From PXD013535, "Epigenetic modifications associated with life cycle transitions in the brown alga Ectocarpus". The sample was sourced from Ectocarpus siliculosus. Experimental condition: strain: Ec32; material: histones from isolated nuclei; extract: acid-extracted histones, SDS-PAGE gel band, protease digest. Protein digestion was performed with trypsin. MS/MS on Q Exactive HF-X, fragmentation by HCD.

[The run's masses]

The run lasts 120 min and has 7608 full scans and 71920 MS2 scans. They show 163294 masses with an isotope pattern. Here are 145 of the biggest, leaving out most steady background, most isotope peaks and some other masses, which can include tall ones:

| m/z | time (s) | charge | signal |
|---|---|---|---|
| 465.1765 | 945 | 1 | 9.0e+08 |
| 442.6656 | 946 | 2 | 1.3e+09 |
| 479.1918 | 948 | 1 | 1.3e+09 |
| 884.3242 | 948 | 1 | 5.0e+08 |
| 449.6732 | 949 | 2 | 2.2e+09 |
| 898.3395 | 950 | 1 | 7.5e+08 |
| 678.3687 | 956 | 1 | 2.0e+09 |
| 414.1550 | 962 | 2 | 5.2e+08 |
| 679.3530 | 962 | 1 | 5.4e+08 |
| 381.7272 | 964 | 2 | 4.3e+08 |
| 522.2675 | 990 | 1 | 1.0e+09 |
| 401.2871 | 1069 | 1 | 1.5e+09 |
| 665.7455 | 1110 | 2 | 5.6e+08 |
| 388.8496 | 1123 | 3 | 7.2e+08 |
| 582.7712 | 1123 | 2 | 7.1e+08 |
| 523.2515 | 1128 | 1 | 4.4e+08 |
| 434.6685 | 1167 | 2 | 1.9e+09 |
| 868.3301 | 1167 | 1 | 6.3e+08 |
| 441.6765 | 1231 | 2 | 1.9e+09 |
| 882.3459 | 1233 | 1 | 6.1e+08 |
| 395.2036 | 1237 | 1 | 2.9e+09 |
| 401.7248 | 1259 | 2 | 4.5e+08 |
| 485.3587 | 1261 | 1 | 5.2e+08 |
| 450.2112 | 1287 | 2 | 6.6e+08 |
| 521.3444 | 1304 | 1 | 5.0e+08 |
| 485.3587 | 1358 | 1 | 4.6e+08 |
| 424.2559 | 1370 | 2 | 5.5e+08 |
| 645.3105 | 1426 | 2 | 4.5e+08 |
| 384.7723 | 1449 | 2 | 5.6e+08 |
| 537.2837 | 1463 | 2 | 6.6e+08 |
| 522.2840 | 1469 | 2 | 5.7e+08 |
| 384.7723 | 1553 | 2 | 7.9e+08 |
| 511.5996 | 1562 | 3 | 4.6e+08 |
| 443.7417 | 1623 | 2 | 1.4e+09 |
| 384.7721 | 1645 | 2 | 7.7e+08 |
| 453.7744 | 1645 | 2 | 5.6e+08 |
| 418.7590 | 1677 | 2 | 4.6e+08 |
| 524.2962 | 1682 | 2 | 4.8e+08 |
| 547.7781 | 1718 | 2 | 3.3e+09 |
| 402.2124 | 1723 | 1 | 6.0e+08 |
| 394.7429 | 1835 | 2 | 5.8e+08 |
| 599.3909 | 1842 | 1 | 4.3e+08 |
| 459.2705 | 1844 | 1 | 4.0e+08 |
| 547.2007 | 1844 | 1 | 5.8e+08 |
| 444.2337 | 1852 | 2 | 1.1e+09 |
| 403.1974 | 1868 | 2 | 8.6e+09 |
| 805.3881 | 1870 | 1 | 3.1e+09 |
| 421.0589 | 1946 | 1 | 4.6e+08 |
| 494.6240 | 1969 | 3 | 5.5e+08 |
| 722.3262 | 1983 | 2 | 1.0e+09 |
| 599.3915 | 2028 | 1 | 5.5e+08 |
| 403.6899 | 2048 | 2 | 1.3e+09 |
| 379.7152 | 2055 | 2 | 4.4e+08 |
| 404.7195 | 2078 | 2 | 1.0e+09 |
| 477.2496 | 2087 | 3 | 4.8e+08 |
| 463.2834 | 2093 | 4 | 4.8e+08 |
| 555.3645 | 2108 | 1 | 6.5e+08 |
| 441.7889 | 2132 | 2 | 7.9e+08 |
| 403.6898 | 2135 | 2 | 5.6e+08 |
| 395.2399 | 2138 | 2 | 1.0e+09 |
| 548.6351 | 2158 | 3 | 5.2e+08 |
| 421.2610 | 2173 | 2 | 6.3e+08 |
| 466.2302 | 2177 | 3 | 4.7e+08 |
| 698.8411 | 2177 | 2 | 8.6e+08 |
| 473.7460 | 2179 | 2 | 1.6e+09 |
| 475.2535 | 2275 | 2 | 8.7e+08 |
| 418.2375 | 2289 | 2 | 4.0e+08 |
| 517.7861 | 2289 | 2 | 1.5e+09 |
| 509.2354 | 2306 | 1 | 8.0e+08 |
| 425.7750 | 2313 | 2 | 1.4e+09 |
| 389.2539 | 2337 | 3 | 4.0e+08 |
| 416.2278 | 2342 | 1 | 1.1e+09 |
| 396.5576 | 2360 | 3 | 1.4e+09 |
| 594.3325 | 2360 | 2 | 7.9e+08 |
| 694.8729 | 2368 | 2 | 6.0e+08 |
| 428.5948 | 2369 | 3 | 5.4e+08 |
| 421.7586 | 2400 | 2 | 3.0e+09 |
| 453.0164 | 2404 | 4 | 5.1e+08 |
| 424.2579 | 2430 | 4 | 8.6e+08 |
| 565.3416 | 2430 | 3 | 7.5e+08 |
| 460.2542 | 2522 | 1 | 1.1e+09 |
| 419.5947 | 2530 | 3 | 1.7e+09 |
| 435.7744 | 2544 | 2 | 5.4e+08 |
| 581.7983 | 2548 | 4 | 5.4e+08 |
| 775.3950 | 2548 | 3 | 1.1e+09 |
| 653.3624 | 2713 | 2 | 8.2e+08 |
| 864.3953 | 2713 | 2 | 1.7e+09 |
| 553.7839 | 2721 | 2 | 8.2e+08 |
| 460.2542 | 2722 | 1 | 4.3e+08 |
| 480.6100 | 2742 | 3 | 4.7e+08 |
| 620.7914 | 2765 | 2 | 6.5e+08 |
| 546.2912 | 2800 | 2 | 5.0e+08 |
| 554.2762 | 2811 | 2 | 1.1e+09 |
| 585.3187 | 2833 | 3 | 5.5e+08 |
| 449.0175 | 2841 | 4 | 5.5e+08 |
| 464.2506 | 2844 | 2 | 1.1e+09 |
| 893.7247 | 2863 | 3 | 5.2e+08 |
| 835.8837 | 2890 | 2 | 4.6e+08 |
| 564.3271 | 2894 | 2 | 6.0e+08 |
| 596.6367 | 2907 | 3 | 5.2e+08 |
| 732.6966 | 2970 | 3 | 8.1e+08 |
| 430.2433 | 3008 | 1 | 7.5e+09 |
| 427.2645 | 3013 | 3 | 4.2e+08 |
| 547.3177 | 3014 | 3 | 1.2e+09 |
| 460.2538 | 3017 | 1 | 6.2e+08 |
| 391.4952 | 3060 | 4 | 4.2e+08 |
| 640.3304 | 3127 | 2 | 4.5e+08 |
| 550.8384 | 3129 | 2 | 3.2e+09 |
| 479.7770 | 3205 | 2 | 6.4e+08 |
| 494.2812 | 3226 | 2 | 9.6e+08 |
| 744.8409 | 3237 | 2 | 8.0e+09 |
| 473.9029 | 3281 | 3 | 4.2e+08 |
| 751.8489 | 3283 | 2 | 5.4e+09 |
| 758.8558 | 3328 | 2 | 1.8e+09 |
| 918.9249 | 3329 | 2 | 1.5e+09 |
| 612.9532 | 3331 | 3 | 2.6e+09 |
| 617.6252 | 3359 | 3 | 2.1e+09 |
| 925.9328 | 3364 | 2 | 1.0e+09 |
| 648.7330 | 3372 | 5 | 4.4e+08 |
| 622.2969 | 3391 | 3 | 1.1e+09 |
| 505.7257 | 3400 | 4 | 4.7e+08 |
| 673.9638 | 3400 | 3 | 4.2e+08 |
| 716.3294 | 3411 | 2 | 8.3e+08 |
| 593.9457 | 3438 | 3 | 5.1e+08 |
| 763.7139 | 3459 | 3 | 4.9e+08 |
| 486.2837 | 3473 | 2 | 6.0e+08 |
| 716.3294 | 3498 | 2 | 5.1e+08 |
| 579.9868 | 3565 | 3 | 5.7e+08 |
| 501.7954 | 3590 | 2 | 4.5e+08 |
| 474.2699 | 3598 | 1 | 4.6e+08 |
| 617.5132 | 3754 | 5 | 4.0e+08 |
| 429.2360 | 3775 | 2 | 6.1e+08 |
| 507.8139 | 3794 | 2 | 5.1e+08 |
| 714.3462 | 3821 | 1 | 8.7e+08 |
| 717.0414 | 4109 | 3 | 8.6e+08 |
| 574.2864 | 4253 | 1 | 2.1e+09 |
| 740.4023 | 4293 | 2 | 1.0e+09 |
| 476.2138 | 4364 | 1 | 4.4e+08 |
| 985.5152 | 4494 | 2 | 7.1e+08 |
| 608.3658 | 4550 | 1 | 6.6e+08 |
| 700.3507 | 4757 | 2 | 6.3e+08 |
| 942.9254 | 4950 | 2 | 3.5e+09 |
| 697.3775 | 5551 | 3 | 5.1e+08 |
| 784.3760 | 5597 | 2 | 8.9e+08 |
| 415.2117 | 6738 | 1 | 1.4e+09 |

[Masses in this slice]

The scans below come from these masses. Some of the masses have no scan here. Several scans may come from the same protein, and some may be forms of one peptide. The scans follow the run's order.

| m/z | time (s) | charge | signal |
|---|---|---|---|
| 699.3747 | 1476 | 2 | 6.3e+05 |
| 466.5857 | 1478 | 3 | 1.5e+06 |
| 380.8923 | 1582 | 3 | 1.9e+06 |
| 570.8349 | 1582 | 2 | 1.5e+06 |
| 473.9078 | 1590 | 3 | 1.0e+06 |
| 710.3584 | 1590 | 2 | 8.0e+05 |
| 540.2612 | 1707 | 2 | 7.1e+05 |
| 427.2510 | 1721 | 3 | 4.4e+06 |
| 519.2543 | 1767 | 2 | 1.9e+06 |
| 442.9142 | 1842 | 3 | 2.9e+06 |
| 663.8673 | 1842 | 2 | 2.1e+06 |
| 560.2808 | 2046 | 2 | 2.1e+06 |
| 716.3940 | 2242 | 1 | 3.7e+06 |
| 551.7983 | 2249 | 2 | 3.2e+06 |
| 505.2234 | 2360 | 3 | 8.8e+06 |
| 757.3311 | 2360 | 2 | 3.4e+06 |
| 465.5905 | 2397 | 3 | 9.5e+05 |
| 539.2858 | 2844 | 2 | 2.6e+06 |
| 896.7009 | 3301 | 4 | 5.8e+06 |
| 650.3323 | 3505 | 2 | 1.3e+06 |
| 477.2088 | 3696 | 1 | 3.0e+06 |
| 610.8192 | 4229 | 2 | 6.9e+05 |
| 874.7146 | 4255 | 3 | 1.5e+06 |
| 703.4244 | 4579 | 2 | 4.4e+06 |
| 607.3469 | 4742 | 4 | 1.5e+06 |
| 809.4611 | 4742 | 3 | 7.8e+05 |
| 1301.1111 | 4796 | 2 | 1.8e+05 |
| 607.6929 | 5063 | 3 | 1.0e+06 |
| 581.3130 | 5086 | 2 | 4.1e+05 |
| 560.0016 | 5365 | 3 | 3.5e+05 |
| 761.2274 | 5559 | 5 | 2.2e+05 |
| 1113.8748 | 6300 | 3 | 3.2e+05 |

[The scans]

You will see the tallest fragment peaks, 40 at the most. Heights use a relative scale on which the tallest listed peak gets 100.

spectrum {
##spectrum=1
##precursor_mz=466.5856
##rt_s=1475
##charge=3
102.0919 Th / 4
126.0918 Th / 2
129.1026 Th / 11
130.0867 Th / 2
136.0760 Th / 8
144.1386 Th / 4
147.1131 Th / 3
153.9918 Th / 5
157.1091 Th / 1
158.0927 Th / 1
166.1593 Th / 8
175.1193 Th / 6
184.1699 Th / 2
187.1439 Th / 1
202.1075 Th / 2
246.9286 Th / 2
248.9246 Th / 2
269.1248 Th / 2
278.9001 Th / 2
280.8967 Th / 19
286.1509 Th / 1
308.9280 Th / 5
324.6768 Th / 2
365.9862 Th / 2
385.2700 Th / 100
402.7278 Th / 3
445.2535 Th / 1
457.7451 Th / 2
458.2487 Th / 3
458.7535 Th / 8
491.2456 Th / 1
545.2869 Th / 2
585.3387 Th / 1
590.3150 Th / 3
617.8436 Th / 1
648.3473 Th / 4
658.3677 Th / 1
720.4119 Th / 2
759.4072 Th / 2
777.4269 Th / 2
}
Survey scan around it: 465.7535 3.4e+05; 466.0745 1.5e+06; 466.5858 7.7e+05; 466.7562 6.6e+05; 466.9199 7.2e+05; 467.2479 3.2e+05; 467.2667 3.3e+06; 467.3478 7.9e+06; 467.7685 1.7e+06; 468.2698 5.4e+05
Likeliest peptide: YKQQGIKEFEK - 60%
Annotation: y1-H2O (129.1026), y1-NH3 (130.0867), imm(Y) (136.0760), y1 (147.1131), y9-NH3++ (545.2869), y10++ (617.8436)

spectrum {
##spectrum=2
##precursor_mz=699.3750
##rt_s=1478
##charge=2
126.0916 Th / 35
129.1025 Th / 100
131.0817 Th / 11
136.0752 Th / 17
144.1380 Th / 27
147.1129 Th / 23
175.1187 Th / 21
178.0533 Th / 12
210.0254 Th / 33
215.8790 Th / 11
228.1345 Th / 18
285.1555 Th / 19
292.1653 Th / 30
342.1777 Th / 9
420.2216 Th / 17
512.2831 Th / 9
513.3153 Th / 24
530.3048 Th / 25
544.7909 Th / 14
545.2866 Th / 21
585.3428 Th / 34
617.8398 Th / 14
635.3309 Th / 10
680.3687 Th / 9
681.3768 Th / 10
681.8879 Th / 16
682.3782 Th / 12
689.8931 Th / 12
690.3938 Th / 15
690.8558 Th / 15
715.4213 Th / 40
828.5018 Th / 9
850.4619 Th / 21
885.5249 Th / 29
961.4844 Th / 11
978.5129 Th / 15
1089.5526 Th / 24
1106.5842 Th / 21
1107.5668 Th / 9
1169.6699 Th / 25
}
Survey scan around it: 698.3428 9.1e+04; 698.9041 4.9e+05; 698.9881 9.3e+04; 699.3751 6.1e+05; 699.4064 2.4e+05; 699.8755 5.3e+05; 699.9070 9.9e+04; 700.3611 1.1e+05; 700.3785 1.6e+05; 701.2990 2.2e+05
Likeliest peptide: YKQQGIKEFEK - 99%
Annotation: y1-H2O (129.1025), imm(Y) (136.0752), y1 (147.1129), b2 (292.1653), b3 (420.2216), y9-H2O++ (544.7909), y9-NH3++ (545.2866), y10++ (617.8398), y5 (680.3687), p-NH3++ (690.8558), y7 (850.4619), y8-NH3 (961.4844), y8 (978.5129), y9-NH3 (1089.5526), y9 (1106.5842)

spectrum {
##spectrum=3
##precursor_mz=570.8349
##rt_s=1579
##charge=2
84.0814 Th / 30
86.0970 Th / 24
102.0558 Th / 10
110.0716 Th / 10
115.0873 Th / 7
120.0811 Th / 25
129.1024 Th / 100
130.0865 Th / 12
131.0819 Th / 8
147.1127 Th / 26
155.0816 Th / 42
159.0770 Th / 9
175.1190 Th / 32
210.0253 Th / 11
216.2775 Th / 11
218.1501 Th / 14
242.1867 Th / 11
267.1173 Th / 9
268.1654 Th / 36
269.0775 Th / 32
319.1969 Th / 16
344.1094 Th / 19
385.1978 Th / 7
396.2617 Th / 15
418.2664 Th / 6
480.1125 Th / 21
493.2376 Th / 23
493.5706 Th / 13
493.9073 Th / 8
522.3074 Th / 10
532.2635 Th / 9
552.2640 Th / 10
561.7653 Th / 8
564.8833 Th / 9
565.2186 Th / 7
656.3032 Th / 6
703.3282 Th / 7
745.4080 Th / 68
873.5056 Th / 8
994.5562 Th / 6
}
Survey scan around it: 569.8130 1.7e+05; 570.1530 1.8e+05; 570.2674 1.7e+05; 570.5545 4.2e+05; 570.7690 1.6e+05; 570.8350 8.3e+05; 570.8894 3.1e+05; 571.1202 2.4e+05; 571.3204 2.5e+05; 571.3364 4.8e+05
Likeliest peptide: PGLKPTEVTAK - 99%
Annotation: imm(K-NH3) (84.0814), imm(L/I) (86.0970), imm(E) (102.0558), y1-H2O (129.1024), y1-NH3 (130.0865), y1 (147.1127), b2 (155.0816), y2 (218.1501), b3 (268.1654), y3 (319.1969), b4 (396.2617), y4 (418.2664), y10++ (522.3074), y7 (745.4080), y8 (873.5056), b10 (994.5562)

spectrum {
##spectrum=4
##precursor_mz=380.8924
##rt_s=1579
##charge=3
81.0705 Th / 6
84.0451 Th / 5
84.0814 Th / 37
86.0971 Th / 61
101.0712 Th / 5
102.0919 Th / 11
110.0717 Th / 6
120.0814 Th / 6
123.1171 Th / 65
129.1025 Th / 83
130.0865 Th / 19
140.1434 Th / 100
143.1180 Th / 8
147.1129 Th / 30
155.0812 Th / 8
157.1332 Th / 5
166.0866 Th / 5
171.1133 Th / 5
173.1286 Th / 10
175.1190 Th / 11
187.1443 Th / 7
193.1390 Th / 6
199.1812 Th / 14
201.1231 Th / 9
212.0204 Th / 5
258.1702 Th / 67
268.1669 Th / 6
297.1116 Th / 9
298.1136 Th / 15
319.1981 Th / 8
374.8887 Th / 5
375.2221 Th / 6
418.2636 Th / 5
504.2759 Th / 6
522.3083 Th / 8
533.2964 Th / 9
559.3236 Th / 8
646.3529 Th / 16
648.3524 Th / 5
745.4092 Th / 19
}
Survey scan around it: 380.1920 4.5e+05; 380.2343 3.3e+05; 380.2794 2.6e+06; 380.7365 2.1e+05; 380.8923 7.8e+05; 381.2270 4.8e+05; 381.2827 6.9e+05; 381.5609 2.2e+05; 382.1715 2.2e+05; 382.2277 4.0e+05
The same neutral mass as scan 3, in a different charge state and at about the same time. Shared peaks include scan 3's b2, b3, y1, y3, y4, y7 and y10++.
Likeliest peptide: PGLKPTEVTAK - 99%
Annotation: imm(E-H2O) (84.0451), imm(K-NH3) (84.0814), imm(L/I) (86.0971), y1-H2O (129.1025), y1-NH3 (130.0865), y1 (147.1129), b2 (155.0812), y2-NH3 (201.1231), b3 (268.1669), y3 (319.1981), p-H2O+++ (374.8887), p-H2O+++ isotope (375.2221), y4 (418.2636), y10++ (522.3083), y6 (648.3524), y7 (745.4092)

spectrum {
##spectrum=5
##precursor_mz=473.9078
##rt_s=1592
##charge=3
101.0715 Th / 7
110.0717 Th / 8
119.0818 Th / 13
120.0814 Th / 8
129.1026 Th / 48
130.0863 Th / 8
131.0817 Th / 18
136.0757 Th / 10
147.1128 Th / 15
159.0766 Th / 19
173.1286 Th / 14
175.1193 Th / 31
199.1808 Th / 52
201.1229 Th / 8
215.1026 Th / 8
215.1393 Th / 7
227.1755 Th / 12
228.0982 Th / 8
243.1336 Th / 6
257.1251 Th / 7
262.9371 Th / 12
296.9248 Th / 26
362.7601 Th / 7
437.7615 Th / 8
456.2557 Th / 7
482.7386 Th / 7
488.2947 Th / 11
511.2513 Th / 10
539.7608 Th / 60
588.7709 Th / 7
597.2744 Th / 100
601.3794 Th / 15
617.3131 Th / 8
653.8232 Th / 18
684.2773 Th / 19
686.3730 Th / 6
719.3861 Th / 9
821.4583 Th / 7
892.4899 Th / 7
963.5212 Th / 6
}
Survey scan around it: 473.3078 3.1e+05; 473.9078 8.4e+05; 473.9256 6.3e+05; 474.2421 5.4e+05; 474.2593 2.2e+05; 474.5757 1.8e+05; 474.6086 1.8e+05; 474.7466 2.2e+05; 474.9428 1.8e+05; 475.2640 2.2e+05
Likeliest peptide: IIDGGGGGGGGFRGSR - 90%
Annotation: imm(F) (120.0814), y1 (175.1193), a2 (199.1808), b2 (227.1755), y11++ (482.7386), y12++ (511.2513), y13++ (539.7608), y14++ (597.2744)

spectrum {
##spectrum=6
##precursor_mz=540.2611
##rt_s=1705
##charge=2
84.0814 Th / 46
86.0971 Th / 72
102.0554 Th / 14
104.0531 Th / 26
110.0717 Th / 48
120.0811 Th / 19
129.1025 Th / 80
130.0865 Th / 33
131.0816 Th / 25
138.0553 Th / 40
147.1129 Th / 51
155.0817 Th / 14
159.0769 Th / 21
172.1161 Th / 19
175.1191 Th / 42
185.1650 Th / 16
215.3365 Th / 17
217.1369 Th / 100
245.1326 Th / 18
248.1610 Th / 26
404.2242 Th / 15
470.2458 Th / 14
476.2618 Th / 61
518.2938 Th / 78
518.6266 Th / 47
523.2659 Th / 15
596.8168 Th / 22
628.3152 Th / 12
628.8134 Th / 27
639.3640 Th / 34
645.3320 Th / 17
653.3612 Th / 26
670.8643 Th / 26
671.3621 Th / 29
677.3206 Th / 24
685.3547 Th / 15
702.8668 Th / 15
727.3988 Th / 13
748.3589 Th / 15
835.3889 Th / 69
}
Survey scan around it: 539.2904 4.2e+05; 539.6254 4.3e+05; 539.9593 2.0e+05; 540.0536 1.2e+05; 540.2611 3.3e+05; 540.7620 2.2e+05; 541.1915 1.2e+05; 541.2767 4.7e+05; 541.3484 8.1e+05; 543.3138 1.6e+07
Likeliest peptide: MLSASADASAR - 99%
Annotation: imm(L/I) (86.0971), imm(M) (104.0531), y1 (175.1191), a2 (217.1369), b2 (245.1326), y4 (404.2242), y7 (677.3206), y8 (748.3589), y9 (835.3889)

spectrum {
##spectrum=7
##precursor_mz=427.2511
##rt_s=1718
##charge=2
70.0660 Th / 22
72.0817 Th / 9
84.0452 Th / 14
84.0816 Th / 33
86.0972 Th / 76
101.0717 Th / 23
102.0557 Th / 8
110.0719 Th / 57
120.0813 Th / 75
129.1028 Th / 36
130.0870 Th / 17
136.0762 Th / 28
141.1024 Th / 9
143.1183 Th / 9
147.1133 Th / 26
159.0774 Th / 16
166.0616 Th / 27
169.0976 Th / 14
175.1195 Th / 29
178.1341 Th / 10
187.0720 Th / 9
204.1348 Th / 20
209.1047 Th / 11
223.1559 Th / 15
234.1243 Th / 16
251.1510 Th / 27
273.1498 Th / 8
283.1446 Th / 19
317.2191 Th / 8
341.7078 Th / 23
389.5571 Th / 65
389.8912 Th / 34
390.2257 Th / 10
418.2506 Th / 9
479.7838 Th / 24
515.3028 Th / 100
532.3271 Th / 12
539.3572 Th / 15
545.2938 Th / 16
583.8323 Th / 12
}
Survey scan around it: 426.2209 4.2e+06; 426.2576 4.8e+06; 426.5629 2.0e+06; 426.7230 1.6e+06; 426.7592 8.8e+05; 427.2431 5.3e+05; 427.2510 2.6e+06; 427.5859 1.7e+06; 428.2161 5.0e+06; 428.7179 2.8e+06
Likeliest peptide: unidentified

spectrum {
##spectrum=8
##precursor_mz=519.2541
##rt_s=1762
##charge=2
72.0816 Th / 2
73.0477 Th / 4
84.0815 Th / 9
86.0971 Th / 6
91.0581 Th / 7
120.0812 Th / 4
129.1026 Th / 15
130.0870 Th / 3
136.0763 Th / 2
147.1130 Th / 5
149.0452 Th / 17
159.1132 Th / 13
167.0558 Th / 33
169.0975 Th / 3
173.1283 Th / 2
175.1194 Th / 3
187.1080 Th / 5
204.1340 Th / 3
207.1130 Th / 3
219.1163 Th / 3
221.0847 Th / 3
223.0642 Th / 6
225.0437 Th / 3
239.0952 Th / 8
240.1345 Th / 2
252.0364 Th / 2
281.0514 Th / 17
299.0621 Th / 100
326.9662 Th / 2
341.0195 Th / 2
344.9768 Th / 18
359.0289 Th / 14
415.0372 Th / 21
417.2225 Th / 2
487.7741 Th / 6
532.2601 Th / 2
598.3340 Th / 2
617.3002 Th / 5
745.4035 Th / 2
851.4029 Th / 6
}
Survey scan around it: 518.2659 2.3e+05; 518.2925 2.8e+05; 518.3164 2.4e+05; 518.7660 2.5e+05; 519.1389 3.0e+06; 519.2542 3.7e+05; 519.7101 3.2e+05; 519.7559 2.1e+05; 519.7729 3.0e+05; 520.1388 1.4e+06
Likeliest peptide: SVSFAEGGQR - 90%
Annotation: imm(V) (72.0816), imm(F) (120.0812), a2 (159.1132), b2-H2O (169.0975), y1 (175.1194), b2 (187.1080), y4 (417.2225), y6 (617.3002), y8 (851.4029)

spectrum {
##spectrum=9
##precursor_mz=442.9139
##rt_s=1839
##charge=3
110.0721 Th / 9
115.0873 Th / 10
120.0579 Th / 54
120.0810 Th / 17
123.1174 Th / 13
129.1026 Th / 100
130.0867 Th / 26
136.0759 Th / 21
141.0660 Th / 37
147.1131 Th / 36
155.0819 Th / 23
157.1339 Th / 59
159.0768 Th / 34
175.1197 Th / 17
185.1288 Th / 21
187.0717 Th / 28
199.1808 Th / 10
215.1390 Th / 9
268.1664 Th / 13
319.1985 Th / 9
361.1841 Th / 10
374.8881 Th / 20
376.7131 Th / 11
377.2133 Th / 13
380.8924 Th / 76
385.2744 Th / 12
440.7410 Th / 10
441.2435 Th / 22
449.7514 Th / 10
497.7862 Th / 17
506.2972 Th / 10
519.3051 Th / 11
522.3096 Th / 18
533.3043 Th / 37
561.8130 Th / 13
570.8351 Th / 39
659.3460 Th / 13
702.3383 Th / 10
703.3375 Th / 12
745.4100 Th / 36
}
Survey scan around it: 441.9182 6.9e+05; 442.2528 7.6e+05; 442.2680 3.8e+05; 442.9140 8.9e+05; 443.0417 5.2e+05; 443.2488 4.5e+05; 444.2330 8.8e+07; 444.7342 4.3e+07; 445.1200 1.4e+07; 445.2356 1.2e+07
Relative to scan 4, this peptide measures about 186.06 Da heavier. The peaks in common include that scan's y1, y3, y7 and y10++.
Likeliest peptide: ADPGLKPTEVTAK - 90%
Annotation: y1-H2O (129.1026), y1-NH3 (130.0867), y1 (147.1131), a2 (159.0768), b2 (187.0717), internal PGL (268.1664), y3 (319.1985), y11+++ (380.8924), y10++ (522.3096), y11++ (570.8351), y7 (745.4100)

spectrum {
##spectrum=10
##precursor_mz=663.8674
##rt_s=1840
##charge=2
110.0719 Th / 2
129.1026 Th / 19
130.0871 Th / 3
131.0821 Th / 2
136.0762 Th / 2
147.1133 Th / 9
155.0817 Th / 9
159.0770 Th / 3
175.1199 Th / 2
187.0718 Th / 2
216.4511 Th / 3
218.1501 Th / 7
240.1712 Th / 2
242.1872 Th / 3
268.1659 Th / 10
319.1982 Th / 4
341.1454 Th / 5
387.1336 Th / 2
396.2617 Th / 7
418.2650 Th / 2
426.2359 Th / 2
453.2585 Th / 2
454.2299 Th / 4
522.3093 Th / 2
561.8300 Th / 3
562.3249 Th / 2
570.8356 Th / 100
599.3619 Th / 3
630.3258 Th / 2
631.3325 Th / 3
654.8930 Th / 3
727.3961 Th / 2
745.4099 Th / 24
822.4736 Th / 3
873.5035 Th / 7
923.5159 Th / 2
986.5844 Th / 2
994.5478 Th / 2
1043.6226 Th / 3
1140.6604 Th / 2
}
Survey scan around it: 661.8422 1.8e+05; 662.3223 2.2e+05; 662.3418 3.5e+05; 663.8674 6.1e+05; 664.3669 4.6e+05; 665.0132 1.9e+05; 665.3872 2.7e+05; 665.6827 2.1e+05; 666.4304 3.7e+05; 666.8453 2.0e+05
The same neutral mass as scan 9, in a different charge state and at about the same time. The peaks in common include scan 9's b2, y1, y3, y7, y10++ and y11++.
Likeliest peptide: ADPGLKPTEVTAK - 99%
Annotation: y1-H2O (129.1026), y1-NH3 (130.0871), y1 (147.1133), internal PG (155.0817), a2 (159.0770), b2 (187.0718), y2 (218.1501), internal LK (242.1872), internal PGL (268.1659), y3 (319.1982), b4 (341.1454), internal PGLK (396.2617), y4 (418.2650), a5 (426.2359), b5 (454.2299), y10++ (522.3093), y11-H2O++ (561.8300), y11-NH3++ (562.3249), y11++ (570.8356), y6-NH3 (631.3325), y7-H2O (727.3961), y7 (745.4099), y8 (873.5035), y9 (986.5844), y11 (1140.6604)

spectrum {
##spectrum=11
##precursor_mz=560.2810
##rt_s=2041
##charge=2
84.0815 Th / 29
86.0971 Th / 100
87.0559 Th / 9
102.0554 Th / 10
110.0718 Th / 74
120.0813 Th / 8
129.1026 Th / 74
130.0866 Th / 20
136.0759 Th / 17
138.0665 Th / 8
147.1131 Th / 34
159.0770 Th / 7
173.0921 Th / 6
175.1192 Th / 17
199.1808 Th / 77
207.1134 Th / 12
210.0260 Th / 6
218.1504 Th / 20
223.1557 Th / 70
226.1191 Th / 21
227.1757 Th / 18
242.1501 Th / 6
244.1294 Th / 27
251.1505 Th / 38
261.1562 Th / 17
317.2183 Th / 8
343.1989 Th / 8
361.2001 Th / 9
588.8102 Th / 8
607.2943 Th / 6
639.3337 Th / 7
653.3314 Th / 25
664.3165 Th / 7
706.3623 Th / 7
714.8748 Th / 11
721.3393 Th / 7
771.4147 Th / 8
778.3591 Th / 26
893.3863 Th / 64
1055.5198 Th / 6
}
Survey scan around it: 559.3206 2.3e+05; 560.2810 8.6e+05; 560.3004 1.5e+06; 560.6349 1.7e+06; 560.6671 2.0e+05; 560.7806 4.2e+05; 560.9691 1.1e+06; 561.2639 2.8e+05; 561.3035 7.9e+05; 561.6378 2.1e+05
Likeliest peptide: IIDGGGGGGGGFR - 99%
Annotation: imm(L/I) (86.0971), imm(F) (120.0813), y1 (175.1192), a2 (199.1808), b2 (227.1757), y3-H2O (361.2001), y7 (607.2943), y8 (664.3165), y9 (721.3393), y10 (778.3591), y11 (893.3863)

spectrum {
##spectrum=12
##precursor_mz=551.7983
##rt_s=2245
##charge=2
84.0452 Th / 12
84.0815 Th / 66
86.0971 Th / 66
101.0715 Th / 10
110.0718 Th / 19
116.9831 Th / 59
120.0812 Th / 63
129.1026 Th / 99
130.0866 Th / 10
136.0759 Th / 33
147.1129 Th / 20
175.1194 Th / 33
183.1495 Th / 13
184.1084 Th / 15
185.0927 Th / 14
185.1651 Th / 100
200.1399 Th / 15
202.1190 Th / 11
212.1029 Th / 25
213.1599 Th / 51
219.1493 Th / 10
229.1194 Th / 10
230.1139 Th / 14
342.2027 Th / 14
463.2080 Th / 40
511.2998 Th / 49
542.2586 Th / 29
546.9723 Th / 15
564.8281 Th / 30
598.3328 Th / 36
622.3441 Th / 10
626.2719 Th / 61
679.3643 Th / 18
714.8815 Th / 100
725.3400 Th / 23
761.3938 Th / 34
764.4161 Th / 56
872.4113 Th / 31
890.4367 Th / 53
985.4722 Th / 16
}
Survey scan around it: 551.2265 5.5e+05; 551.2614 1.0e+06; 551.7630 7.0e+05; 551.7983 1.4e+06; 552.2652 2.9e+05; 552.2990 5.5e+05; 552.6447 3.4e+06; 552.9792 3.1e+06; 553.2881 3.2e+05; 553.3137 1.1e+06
Likeliest peptide: LVEYSPAPAR - 99%
Annotation: imm(E-H2O) (84.0452), imm(L/I) (86.0971), imm(Y) (136.0759), y1 (175.1194), a2 (185.1651), b2 (213.1599), b3 (342.2027), y5 (511.2998), y6 (598.3328), y7 (761.3938), y8 (890.4367)

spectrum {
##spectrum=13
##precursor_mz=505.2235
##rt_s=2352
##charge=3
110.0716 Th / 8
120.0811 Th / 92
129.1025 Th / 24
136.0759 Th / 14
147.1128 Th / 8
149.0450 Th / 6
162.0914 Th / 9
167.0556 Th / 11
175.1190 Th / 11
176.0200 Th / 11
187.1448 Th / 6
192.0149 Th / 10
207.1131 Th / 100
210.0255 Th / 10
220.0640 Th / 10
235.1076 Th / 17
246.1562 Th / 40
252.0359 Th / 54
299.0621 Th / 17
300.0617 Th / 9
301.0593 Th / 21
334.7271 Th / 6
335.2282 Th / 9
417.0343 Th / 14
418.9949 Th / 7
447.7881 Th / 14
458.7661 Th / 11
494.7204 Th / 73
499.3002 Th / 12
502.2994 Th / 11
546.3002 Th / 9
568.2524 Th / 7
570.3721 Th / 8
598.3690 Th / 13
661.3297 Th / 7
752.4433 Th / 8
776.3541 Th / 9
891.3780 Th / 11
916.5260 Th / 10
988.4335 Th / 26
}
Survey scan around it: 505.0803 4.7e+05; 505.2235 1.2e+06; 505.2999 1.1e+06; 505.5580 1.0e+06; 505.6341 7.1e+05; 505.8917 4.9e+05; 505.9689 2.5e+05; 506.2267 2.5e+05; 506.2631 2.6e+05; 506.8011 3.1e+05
Likeliest peptide: SFSGFPDDDGKDAR - 99%
Annotation: imm(F) (120.0811), y1 (175.1190), a2 (207.1131), b2 (235.1076), y2 (246.1562), y9++ (494.7204), y5 (546.3002), y10++ (568.2524), y6 (661.3297), y7 (776.3541), y8 (891.3780), y9 (988.4335)

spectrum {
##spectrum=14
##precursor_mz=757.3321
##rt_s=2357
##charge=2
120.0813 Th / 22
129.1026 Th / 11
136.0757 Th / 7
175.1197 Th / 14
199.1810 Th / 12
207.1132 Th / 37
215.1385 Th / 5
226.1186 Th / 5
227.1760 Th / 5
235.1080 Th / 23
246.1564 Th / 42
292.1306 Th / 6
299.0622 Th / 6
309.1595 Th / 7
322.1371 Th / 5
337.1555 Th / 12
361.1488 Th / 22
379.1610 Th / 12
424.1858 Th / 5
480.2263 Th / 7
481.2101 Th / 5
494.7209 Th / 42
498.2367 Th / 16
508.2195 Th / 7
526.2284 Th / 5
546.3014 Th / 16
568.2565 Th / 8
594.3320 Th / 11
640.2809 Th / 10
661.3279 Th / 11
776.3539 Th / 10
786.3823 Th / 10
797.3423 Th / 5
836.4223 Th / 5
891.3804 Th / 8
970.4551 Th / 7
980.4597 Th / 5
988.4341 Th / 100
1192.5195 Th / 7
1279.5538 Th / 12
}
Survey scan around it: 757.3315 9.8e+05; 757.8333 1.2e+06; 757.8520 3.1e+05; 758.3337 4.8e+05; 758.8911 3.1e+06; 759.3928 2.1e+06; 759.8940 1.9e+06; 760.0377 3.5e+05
Same neutral mass as scan 13, in a different charge state and at about the same time. Shared peaks include scan 13's y2, y5, y6, y7, y8, y9, y9++ and y10++.
Likeliest peptide: SFSGFPDDDGKDAR - 99%
Annotation: imm(F) (120.0813), y1 (175.1197), a2 (207.1132), b2 (235.1080), y2 (246.1564), internal FSG (292.1306), b3 (322.1371), b4-H2O (361.1488), b4 (379.1610), y9++ (494.7209), a5 (498.2367), b5-H2O (508.2195), b5 (526.2284), y5 (546.3014), y10++ (568.2565), y12++ (640.2809), y6 (661.3279), y7 (776.3539), y8 (891.3804), y9 (988.4341), y11 (1192.5195), y12 (1279.5538)

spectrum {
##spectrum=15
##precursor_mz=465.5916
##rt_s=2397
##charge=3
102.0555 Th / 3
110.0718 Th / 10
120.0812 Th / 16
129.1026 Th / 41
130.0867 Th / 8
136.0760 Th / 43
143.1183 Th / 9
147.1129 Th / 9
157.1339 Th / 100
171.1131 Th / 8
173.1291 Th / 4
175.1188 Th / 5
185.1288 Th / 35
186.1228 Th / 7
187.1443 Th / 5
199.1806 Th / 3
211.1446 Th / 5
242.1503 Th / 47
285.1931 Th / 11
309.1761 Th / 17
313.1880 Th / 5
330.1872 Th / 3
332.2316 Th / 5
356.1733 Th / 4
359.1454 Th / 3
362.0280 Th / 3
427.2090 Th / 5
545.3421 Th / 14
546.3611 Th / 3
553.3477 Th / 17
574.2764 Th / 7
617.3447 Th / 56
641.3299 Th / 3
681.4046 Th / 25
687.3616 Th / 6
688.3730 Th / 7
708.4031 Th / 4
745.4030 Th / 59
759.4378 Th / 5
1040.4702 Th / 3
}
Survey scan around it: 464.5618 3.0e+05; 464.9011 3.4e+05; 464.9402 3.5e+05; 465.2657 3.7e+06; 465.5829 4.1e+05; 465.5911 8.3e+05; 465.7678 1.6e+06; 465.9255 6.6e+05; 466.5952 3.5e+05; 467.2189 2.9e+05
Likeliest peptide: AFHAFLYGGVGKK - 99%
Annotation: imm(H) (110.0718), imm(F) (120.0812), y1-H2O (129.1026), y1-NH3 (130.0867), imm(Y) (136.0760), y1 (147.1129), internal VGK (285.1931), y3 (332.2316), b3 (356.1733), b4 (427.2090), y6 (545.3421), b5 (574.2764), b6 (687.3616), y7 (708.4031)

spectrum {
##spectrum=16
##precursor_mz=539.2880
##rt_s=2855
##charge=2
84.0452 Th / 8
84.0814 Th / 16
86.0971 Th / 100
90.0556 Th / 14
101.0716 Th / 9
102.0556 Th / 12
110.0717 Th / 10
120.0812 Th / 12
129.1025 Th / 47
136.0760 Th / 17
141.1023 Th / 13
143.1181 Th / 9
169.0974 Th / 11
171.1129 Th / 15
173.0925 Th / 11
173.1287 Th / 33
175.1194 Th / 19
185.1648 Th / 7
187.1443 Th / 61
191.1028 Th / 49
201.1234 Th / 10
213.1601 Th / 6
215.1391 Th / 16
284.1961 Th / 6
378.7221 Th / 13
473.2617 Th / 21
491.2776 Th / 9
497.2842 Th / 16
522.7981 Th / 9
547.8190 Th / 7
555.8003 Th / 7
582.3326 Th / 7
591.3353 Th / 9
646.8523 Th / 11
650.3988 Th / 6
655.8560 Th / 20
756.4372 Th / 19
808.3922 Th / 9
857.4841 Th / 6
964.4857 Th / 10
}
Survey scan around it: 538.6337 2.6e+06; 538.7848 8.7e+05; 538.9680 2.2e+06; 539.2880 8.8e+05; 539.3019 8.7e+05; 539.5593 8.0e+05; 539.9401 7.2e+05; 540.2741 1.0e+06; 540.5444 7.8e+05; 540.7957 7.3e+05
Likeliest peptide: not identified

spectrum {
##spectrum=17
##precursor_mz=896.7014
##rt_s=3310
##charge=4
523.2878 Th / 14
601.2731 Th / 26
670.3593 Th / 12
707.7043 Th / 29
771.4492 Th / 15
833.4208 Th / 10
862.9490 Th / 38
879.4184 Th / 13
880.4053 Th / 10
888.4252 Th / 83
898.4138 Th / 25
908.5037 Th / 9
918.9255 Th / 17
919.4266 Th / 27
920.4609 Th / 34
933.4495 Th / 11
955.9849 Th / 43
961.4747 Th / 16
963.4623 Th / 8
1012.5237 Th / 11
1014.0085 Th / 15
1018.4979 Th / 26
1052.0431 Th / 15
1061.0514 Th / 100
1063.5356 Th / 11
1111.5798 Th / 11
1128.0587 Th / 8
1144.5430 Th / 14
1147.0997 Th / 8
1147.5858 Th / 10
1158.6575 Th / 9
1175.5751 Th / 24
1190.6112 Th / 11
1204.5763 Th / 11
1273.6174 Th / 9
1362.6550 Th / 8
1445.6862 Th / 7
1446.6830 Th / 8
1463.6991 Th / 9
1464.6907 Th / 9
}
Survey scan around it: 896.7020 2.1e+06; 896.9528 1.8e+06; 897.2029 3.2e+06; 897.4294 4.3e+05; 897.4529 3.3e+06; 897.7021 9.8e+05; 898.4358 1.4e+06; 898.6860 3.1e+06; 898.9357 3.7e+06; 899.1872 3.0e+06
Likeliest peptide: unknown

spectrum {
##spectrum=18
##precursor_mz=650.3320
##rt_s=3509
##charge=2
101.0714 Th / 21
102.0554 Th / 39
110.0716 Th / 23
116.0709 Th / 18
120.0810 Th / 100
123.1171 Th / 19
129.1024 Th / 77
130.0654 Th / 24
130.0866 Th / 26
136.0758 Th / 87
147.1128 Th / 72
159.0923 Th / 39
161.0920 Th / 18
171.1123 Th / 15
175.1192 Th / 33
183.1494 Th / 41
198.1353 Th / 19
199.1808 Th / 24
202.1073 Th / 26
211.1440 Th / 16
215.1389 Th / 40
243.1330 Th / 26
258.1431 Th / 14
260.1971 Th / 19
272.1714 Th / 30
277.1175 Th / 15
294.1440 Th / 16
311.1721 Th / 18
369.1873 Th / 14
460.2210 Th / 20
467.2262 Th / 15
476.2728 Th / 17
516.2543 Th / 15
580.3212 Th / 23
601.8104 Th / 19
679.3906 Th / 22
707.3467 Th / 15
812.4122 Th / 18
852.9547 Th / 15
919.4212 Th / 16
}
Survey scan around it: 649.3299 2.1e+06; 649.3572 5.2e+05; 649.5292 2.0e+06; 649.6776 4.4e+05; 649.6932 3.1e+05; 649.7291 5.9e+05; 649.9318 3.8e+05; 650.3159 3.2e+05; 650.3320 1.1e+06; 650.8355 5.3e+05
Likeliest peptide: PPDSQWISLEK - 65%
Annotation: imm(Q) (101.0714), imm(E) (102.0554), y1-H2O (129.1024), y1-NH3 (130.0866), y1 (147.1128), imm(W) (159.0923), y2-H2O (258.1431), y4 (476.2728), y10++ (601.8104)

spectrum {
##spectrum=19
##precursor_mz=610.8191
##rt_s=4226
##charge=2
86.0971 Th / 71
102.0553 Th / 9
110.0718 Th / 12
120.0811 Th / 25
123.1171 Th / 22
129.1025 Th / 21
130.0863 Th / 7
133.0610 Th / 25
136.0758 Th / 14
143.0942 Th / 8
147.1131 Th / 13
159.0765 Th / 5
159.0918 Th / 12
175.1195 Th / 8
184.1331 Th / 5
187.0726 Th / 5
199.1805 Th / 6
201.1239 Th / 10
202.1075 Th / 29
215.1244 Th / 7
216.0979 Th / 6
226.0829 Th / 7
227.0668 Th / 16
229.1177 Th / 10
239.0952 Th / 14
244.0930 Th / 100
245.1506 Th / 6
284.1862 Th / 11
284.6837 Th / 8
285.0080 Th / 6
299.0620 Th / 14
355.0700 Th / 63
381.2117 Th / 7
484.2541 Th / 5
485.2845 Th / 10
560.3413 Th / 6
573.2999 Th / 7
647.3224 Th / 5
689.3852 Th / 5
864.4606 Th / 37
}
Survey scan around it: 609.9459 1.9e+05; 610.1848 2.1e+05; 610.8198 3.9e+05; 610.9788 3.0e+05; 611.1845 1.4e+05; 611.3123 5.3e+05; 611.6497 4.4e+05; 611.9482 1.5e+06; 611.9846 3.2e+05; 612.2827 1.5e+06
Likeliest peptide: DQIPSLWYAK - 90%
Annotation: imm(L/I) (86.0971), y1-H2O (129.1025), y1-NH3 (130.0863), imm(Y) (136.0758), y1 (147.1131), imm(W) (159.0918), y2-NH3 (201.1239), a2 (216.0979), b2-H2O (226.0829), b2-NH3 (227.0668), b2 (244.0930), y3 (381.2117), internal PSLW (484.2541), internal PSLWY (647.3224), y7 (864.4606)

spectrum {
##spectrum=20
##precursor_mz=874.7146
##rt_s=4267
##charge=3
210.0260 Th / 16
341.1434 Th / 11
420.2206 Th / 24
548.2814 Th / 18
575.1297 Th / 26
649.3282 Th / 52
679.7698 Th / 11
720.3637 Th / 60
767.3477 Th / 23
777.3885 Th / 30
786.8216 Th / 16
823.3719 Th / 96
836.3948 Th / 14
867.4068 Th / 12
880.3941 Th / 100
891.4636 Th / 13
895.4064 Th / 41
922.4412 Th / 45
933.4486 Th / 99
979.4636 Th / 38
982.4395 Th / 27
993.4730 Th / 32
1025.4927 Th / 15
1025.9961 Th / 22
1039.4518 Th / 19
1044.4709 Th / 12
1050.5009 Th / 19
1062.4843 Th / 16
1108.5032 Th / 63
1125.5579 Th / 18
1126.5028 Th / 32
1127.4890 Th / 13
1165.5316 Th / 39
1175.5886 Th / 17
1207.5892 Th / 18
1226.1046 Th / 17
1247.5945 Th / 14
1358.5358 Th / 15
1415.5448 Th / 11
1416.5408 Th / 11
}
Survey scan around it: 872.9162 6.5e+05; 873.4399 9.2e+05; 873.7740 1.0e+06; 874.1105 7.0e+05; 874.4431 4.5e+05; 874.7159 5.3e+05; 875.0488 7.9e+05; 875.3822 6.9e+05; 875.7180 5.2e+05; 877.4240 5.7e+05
Likeliest peptide: unknown

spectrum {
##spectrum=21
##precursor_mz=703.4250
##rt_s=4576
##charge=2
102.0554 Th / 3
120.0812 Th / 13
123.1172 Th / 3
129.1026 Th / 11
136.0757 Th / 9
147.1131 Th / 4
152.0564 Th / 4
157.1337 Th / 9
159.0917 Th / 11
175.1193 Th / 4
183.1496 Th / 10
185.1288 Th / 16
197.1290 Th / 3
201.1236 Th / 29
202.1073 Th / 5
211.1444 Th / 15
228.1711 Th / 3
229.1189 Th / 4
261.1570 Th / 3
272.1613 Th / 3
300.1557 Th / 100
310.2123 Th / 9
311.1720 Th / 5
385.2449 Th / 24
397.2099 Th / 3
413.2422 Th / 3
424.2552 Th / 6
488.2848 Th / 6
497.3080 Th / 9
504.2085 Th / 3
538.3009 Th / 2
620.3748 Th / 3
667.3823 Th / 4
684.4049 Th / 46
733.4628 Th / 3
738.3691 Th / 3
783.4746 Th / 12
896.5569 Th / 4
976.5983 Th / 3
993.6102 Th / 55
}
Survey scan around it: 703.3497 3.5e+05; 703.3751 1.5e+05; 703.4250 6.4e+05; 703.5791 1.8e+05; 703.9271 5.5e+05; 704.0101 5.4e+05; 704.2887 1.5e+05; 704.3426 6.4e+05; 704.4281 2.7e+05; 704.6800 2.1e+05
Likeliest peptide: LADIPIVPVNLNK - 99%
Annotation: y1-H2O (129.1026), y1 (147.1131), a2 (157.1337), internal IP-CO (183.1496), b2 (185.1288), internal VP (197.1290), internal DI-CO (201.1236), internal IP (211.1444), internal DI (229.1189), y2 (261.1570), a3 (272.1613), b3 (300.1557), internal PIV (310.2123), internal PVN (311.1720), a4 (385.2449), internal ADIP (397.2099), b4 (413.2422), internal PVNL (424.2552), y4 (488.2848), y9++ (497.3080), internal PVNLN (538.3009), internal PIVPVN (620.3748), y6-NH3 (667.3823), y6 (684.4049), y7 (783.4746), y8 (896.5569), y9 (993.6102)

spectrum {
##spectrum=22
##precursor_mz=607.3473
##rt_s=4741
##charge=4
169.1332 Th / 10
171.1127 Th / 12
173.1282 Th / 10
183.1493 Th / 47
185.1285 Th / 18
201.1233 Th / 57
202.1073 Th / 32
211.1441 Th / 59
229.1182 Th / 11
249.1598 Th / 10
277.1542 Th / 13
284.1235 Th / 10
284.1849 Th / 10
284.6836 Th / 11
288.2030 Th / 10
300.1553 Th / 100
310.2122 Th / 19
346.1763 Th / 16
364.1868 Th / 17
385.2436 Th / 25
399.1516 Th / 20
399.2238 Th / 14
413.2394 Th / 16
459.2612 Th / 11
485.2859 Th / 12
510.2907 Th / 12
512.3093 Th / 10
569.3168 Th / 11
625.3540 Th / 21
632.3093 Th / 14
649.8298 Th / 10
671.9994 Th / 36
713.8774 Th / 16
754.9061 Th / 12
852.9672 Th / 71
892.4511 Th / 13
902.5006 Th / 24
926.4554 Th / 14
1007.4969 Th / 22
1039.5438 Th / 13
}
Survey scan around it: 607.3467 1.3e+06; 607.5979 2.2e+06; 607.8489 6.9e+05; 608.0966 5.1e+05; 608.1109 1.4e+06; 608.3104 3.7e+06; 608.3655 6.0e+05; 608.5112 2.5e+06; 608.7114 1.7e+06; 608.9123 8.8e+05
Against scan 21, the neutral mass is about 1020.52 Da heavier. The peaks in common include that scan's b2, b3 and b4.
Likeliest peptide: LADIPIVPVNLNKIDADHDLLK - 90%
Annotation: b2 (185.1285), b3 (300.1553), internal PIV (310.2122), a4 (385.2436), b4 (413.2394), b5 (510.2907), y13++ (754.9061), y15++ (852.9672), y16++ (902.5006), y8 (926.4554), y9 (1039.5438)

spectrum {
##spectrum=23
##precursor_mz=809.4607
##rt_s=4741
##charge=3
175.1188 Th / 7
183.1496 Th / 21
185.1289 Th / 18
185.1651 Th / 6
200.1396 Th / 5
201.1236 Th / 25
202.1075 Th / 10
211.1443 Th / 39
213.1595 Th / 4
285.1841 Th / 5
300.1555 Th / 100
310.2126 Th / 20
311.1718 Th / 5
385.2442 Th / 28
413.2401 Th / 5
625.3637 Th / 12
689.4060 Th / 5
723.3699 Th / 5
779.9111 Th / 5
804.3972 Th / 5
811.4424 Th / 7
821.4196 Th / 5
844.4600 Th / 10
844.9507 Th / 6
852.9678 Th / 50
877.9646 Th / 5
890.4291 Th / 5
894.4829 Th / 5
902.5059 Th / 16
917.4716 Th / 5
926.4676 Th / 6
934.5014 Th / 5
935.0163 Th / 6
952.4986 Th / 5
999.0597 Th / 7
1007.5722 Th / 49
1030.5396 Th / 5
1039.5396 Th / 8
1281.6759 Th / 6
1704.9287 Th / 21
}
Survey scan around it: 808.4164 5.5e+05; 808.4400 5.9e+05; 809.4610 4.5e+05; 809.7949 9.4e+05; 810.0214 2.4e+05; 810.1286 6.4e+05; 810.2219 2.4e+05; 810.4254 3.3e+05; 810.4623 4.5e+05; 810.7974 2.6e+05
The same neutral mass as scan 22, at another charge and at about the same time. Shared peaks include scan 22's b2, b3, b4, y8, y9, y15++ and y16++.
Likeliest peptide: LADIPIVPVNLNKIDADHDLLK - 90%
Annotation: internal IP-CO (183.1496), b2 (185.1289), internal IV-CO (185.1651), internal IP (211.1443), internal IV (213.1595), b3 (300.1555), internal PIV (310.2126), internal PVN (311.1718), a4 (385.2442), b4 (413.2401), y5 (625.3637), y6-NH3 (723.3699), y7 (811.4424), y15-NH3++ (844.4600), y15++ (852.9678), y16++ (902.5059), y8 (926.4676), y18-NH3++ (999.0597), y18++ (1007.5722), y9 (1039.5396), y11 (1281.6759), y15 (1704.9287)

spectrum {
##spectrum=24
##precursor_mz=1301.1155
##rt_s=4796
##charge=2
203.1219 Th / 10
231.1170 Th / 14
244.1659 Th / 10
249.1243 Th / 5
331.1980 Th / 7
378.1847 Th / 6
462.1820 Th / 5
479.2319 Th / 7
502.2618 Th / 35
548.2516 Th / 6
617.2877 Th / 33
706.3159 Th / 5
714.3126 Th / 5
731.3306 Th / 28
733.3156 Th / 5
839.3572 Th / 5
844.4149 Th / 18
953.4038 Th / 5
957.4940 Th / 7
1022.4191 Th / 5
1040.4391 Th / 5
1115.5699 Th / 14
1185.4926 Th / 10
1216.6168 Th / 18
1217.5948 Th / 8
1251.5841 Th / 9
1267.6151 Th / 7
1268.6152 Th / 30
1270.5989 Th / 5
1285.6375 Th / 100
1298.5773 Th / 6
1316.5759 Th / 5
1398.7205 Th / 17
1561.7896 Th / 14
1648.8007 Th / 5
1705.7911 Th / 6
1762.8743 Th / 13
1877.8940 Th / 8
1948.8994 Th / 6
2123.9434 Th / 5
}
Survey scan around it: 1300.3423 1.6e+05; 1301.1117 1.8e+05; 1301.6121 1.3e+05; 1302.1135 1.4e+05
Likeliest peptide: no peptide assigned

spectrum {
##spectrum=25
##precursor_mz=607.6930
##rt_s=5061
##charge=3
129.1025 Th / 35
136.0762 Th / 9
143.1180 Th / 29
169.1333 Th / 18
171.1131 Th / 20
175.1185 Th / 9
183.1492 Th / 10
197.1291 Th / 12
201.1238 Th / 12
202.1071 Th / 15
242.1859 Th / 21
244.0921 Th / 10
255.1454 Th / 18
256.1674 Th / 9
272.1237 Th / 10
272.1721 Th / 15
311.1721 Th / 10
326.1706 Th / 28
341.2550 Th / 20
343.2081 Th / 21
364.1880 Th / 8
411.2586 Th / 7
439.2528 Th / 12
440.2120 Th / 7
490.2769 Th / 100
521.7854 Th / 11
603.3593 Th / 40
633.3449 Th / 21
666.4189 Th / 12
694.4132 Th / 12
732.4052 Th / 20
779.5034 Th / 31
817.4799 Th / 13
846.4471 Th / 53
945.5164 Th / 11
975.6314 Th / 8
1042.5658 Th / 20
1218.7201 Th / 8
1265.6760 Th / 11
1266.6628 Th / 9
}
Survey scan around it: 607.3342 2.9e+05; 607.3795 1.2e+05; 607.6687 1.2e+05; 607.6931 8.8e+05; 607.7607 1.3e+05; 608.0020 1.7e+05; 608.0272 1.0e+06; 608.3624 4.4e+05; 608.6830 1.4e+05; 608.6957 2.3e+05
Likeliest peptide: LKVPLDLPVNEIFAPR - 99%
Annotation: internal VP-CO (169.1333), y1 (175.1185), internal VP (197.1291), b2 (242.1859), internal NE (244.0921), y2-NH3 (255.1454), y2 (272.1721), internal PVN (311.1721), internal PLD (326.1706), b3 (341.2550), y3 (343.2081), internal PLDL (439.2528), internal PVNE (440.2120), y4 (490.2769), y9++ (521.7854), y5 (603.3593), b6 (666.4189), y6 (732.4052), b7 (779.5034), y7 (846.4471), y8 (945.5164), b9 (975.6314), y9 (1042.5658), b11 (1218.7201)

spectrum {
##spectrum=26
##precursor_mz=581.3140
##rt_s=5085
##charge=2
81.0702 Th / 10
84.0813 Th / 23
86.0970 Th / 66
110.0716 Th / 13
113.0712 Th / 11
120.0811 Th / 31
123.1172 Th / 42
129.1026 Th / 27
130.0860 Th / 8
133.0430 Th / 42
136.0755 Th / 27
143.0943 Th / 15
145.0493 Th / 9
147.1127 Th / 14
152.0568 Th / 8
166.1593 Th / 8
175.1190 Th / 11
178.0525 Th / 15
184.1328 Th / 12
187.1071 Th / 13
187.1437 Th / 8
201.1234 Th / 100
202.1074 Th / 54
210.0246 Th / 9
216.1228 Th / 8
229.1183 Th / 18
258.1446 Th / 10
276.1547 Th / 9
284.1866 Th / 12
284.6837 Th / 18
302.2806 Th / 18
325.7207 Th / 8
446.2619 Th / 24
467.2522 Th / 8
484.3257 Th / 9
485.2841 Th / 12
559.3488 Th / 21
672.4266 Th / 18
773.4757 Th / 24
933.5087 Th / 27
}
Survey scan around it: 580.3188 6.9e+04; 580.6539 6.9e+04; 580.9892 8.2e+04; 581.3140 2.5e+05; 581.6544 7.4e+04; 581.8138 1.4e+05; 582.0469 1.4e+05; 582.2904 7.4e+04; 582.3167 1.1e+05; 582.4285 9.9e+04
Likeliest peptide: DLC[+57.0215]TLLGLEK - 99%
Annotation: imm(K-NH3) (84.0813), imm(L/I) (86.0970), y1-H2O (129.1026), y1-NH3 (130.0860), imm(C(cam)) (133.0430), y1 (147.1127), a2 (201.1234), b2 (229.1183), y2-H2O (258.1446), y2 (276.1547), y4 (446.2619), y8++ (467.2522), y5 (559.3488), y6 (672.4266), y7 (773.4757), y8 (933.5087)

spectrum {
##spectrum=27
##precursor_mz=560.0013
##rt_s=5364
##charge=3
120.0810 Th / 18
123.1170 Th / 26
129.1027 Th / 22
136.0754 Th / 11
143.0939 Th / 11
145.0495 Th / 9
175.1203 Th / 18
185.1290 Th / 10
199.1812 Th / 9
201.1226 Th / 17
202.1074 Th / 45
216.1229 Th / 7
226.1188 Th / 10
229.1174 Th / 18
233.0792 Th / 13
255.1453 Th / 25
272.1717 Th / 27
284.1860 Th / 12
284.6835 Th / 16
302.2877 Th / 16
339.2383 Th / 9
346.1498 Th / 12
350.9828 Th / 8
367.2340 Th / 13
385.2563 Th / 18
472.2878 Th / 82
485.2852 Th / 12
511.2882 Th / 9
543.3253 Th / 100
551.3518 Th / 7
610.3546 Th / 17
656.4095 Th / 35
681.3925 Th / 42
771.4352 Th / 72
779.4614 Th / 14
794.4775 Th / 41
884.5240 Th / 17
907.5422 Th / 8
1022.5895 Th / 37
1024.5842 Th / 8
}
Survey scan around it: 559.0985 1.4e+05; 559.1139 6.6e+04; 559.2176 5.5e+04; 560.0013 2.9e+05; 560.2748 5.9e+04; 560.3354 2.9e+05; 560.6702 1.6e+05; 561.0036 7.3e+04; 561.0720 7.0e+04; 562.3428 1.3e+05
Likeliest peptide: DKPLGVALLDLASLPR - 99%
Annotation: y1 (175.1203), internal AL (185.1290), internal SL (201.1226), b2-H2O (226.1188), internal LD (229.1174), y2-NH3 (255.1453), y2 (272.1717), internal KPL (339.2383), internal PLGV (367.2340), y3 (385.2563), y4 (472.2878), b5 (511.2882), y5 (543.3253), internal PLGVAL (551.3518), b6 (610.3546), y6 (656.4095), b7 (681.3925), y7 (771.4352), b8 (794.4775), y8 (884.5240), b10 (1022.5895)

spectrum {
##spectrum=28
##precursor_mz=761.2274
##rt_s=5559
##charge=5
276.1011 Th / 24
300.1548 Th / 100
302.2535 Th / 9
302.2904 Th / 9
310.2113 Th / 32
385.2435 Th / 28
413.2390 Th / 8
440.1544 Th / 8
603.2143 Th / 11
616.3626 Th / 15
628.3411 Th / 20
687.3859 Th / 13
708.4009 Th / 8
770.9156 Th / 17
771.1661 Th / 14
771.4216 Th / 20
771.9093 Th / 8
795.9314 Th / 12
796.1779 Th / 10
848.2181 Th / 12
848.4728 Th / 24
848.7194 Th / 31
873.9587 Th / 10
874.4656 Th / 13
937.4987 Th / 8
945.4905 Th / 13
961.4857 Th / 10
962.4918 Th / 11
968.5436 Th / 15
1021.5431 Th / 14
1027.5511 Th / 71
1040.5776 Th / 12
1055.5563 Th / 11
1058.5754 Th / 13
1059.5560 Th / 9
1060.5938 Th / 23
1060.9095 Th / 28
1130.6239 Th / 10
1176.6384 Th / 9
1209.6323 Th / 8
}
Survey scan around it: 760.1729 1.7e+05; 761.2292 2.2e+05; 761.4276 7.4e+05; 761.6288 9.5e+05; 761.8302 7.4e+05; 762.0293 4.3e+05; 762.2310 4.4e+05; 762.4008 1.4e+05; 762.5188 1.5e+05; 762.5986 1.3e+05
Likeliest peptide: LADIPIVPVNLNKIDADHDLLKAFHAFLYGGVGKK - 90%
Annotation: b3 (300.1548), internal PIV (310.2113), a4 (385.2435), b4 (413.2390), y7 (708.4009), y23+++ (848.4728), y9 (968.5436), b19++ (1027.5511), y19++ (1058.5754), y29+++ (1060.5938), y31+++ (1130.6239), y11 (1176.6384)

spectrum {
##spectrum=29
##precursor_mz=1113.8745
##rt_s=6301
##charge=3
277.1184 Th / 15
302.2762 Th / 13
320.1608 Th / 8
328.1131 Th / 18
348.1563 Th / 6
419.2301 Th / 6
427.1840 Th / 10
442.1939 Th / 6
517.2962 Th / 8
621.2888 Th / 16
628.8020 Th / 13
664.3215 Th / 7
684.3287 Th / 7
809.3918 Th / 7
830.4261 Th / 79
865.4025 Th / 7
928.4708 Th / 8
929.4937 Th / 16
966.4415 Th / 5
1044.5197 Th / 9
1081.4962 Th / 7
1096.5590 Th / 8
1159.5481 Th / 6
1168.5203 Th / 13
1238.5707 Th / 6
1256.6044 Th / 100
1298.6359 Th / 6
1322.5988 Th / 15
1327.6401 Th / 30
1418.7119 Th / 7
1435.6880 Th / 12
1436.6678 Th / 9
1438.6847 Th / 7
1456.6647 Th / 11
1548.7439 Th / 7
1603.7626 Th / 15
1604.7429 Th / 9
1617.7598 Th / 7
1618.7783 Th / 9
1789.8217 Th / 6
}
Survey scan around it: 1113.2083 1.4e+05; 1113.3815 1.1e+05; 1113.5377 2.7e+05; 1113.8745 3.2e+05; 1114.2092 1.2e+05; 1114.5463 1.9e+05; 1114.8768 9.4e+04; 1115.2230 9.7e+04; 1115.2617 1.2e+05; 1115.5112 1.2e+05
Likeliest peptide: FATVSDPFTDSPGLISVFEAPDDVPTDQLEK at M+2 - 99%
Annotation: internal FE (277.1184), b3 (320.1608), internal PDD (328.1131), internal FEA (348.1563), b4 (419.2301), internal PDDV (427.1840), internal PTDQ (442.1939), y4 (517.2962), b6 (621.2888), y11++ (628.8020), y12++ (664.3215), y7 (830.4261), b8 (865.4025), y8 (929.4937), b9 (966.4415), y9 (1044.5197), b10 (1081.4962), y10 (1159.5481), b11 (1168.5203), y11-H2O (1238.5707), y11 (1256.6044), b13 (1322.5988), y12 (1327.6401), b14 (1435.6880), y13-H2O (1438.6847), y13 (1456.6647), b15 (1548.7439), y14 (1603.7626), b16-H2O (1617.7598), y16 (1789.8217)

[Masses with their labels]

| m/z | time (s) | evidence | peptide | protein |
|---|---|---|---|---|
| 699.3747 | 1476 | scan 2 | YKQQGIKEFEK | Similar to DEK oncogene (DNA binding) (D7G0W0) |
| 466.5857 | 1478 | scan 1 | YKQQGIKEFEK (uncertain) | Similar to DEK oncogene (DNA binding) (D7G0W0), if the peptide is right |
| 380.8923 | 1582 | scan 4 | PGLKPTEVTAK | Similar to DEK oncogene (DNA binding) (D7G0W0) |
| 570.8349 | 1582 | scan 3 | PGLKPTEVTAK | Similar to DEK oncogene (DNA binding) (D7G0W0) |
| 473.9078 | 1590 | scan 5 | IIDGGGGGGGGFRGSR | Chromatin target of PRMT1 protein C-terminal domain-containing protein (D8LTS8) |
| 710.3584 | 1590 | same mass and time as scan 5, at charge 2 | IIDGGGGGGGGFRGSR | Chromatin target of PRMT1 protein C-terminal domain-containing protein (D8LTS8) |
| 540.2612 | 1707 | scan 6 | MLSASADASAR | EIF3i |
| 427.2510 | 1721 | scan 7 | unknown | - |
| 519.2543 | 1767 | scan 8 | SVSFAEGGQR | EIF3i |
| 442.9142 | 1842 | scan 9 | ADPGLKPTEVTAK | Similar to DEK oncogene (DNA binding) (D7G0W0) |
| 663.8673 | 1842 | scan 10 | ADPGLKPTEVTAK | Similar to DEK oncogene (DNA binding) (D7G0W0) |
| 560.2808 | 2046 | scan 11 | IIDGGGGGGGGFR | Chromatin target of PRMT1 protein C-terminal domain-containing protein (D8LTS8) |
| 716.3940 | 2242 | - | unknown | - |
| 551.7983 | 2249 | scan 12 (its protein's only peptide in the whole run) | LVEYSPAPAR | Uncharacterized (rests on one peptide) |
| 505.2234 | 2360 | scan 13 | SFSGFPDDDGKDAR | Similar to DEK oncogene (DNA binding) (D7G0W0) |
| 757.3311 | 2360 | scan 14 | SFSGFPDDDGKDAR | Similar to DEK oncogene (DNA binding) (D7G0W0) |
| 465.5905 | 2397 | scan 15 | AFHAFLYGGVGKK | Similar to DEK oncogene (DNA binding) (D7G0W0) |
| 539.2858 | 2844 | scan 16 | unknown | - |
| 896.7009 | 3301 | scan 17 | unknown | - |
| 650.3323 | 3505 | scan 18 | PPDSQWISLEK (uncertain) | C2 domain-containing protein (D8LF91), if the peptide is right |
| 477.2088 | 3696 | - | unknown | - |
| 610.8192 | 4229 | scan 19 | DQIPSLWYAK | EIF3i |
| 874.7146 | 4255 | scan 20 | unknown | - |
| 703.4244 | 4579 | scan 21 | LADIPIVPVNLNK | Similar to DEK oncogene (DNA binding) (D7G0W0) |
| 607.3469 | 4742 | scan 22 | LADIPIVPVNLNKIDADHDLLK | Similar to DEK oncogene (DNA binding) (D7G0W0) |
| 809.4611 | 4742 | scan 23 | LADIPIVPVNLNKIDADHDLLK | Similar to DEK oncogene (DNA binding) (D7G0W0) |
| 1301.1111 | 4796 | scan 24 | unknown | - |
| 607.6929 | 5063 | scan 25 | LKVPLDLPVNEIFAPR | C2 domain-containing protein (D8LF91) |
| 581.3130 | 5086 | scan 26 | DLC[+57.0215]TLLGLEK | Similar to DEK oncogene (DNA binding) (D7G0W0) |
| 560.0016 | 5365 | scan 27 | DKPLGVALLDLASLPR | C2 domain-containing protein (D8LF91) |
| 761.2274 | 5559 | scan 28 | LADIPIVPVNLNKIDADHDLLKAFHAFLYGGVGKK | Similar to DEK oncogene (DNA binding) (D7G0W0) |
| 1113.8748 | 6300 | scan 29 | FATVSDPFTDSPGLISVFEAPDDVPTDQLEK at M+2 | EIF3i |

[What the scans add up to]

- Scans 2, 3, 4, 9, 10, 13, 14, 15, 21, 22, 23, 26 and 28: 9 peptides of Similar to DEK oncogene (DNA binding) (Esi_0042_0039, D7G0W0). These scans cover residues 10-44, 53-66, 83-92, 168-180 and 196-206 of its 333 residues. Scan 1 may belong here too.
- Scans 5 and 11: 2 peptides of Chromatin target of PRMT1 protein C-terminal domain-containing protein (Esi_0009_0145, D8LTS8). These scans cover residues 26-41 of its 247 residues.
- Scans 6, 8, 19 and 29: 4 peptides of Serine-threonine kinase receptor-associated protein (EIF3i, D8LIC2). These scans cover residues 31-40, 67-77 and 98-138 of its 285 residues.
- Scans 25 and 27: 2 peptides of C2 domain-containing protein (Esi_0145_0021, D8LF91). These scans cover residues 129-144 and 1061-1076 of its 1837 residues. Scan 18 may belong here too.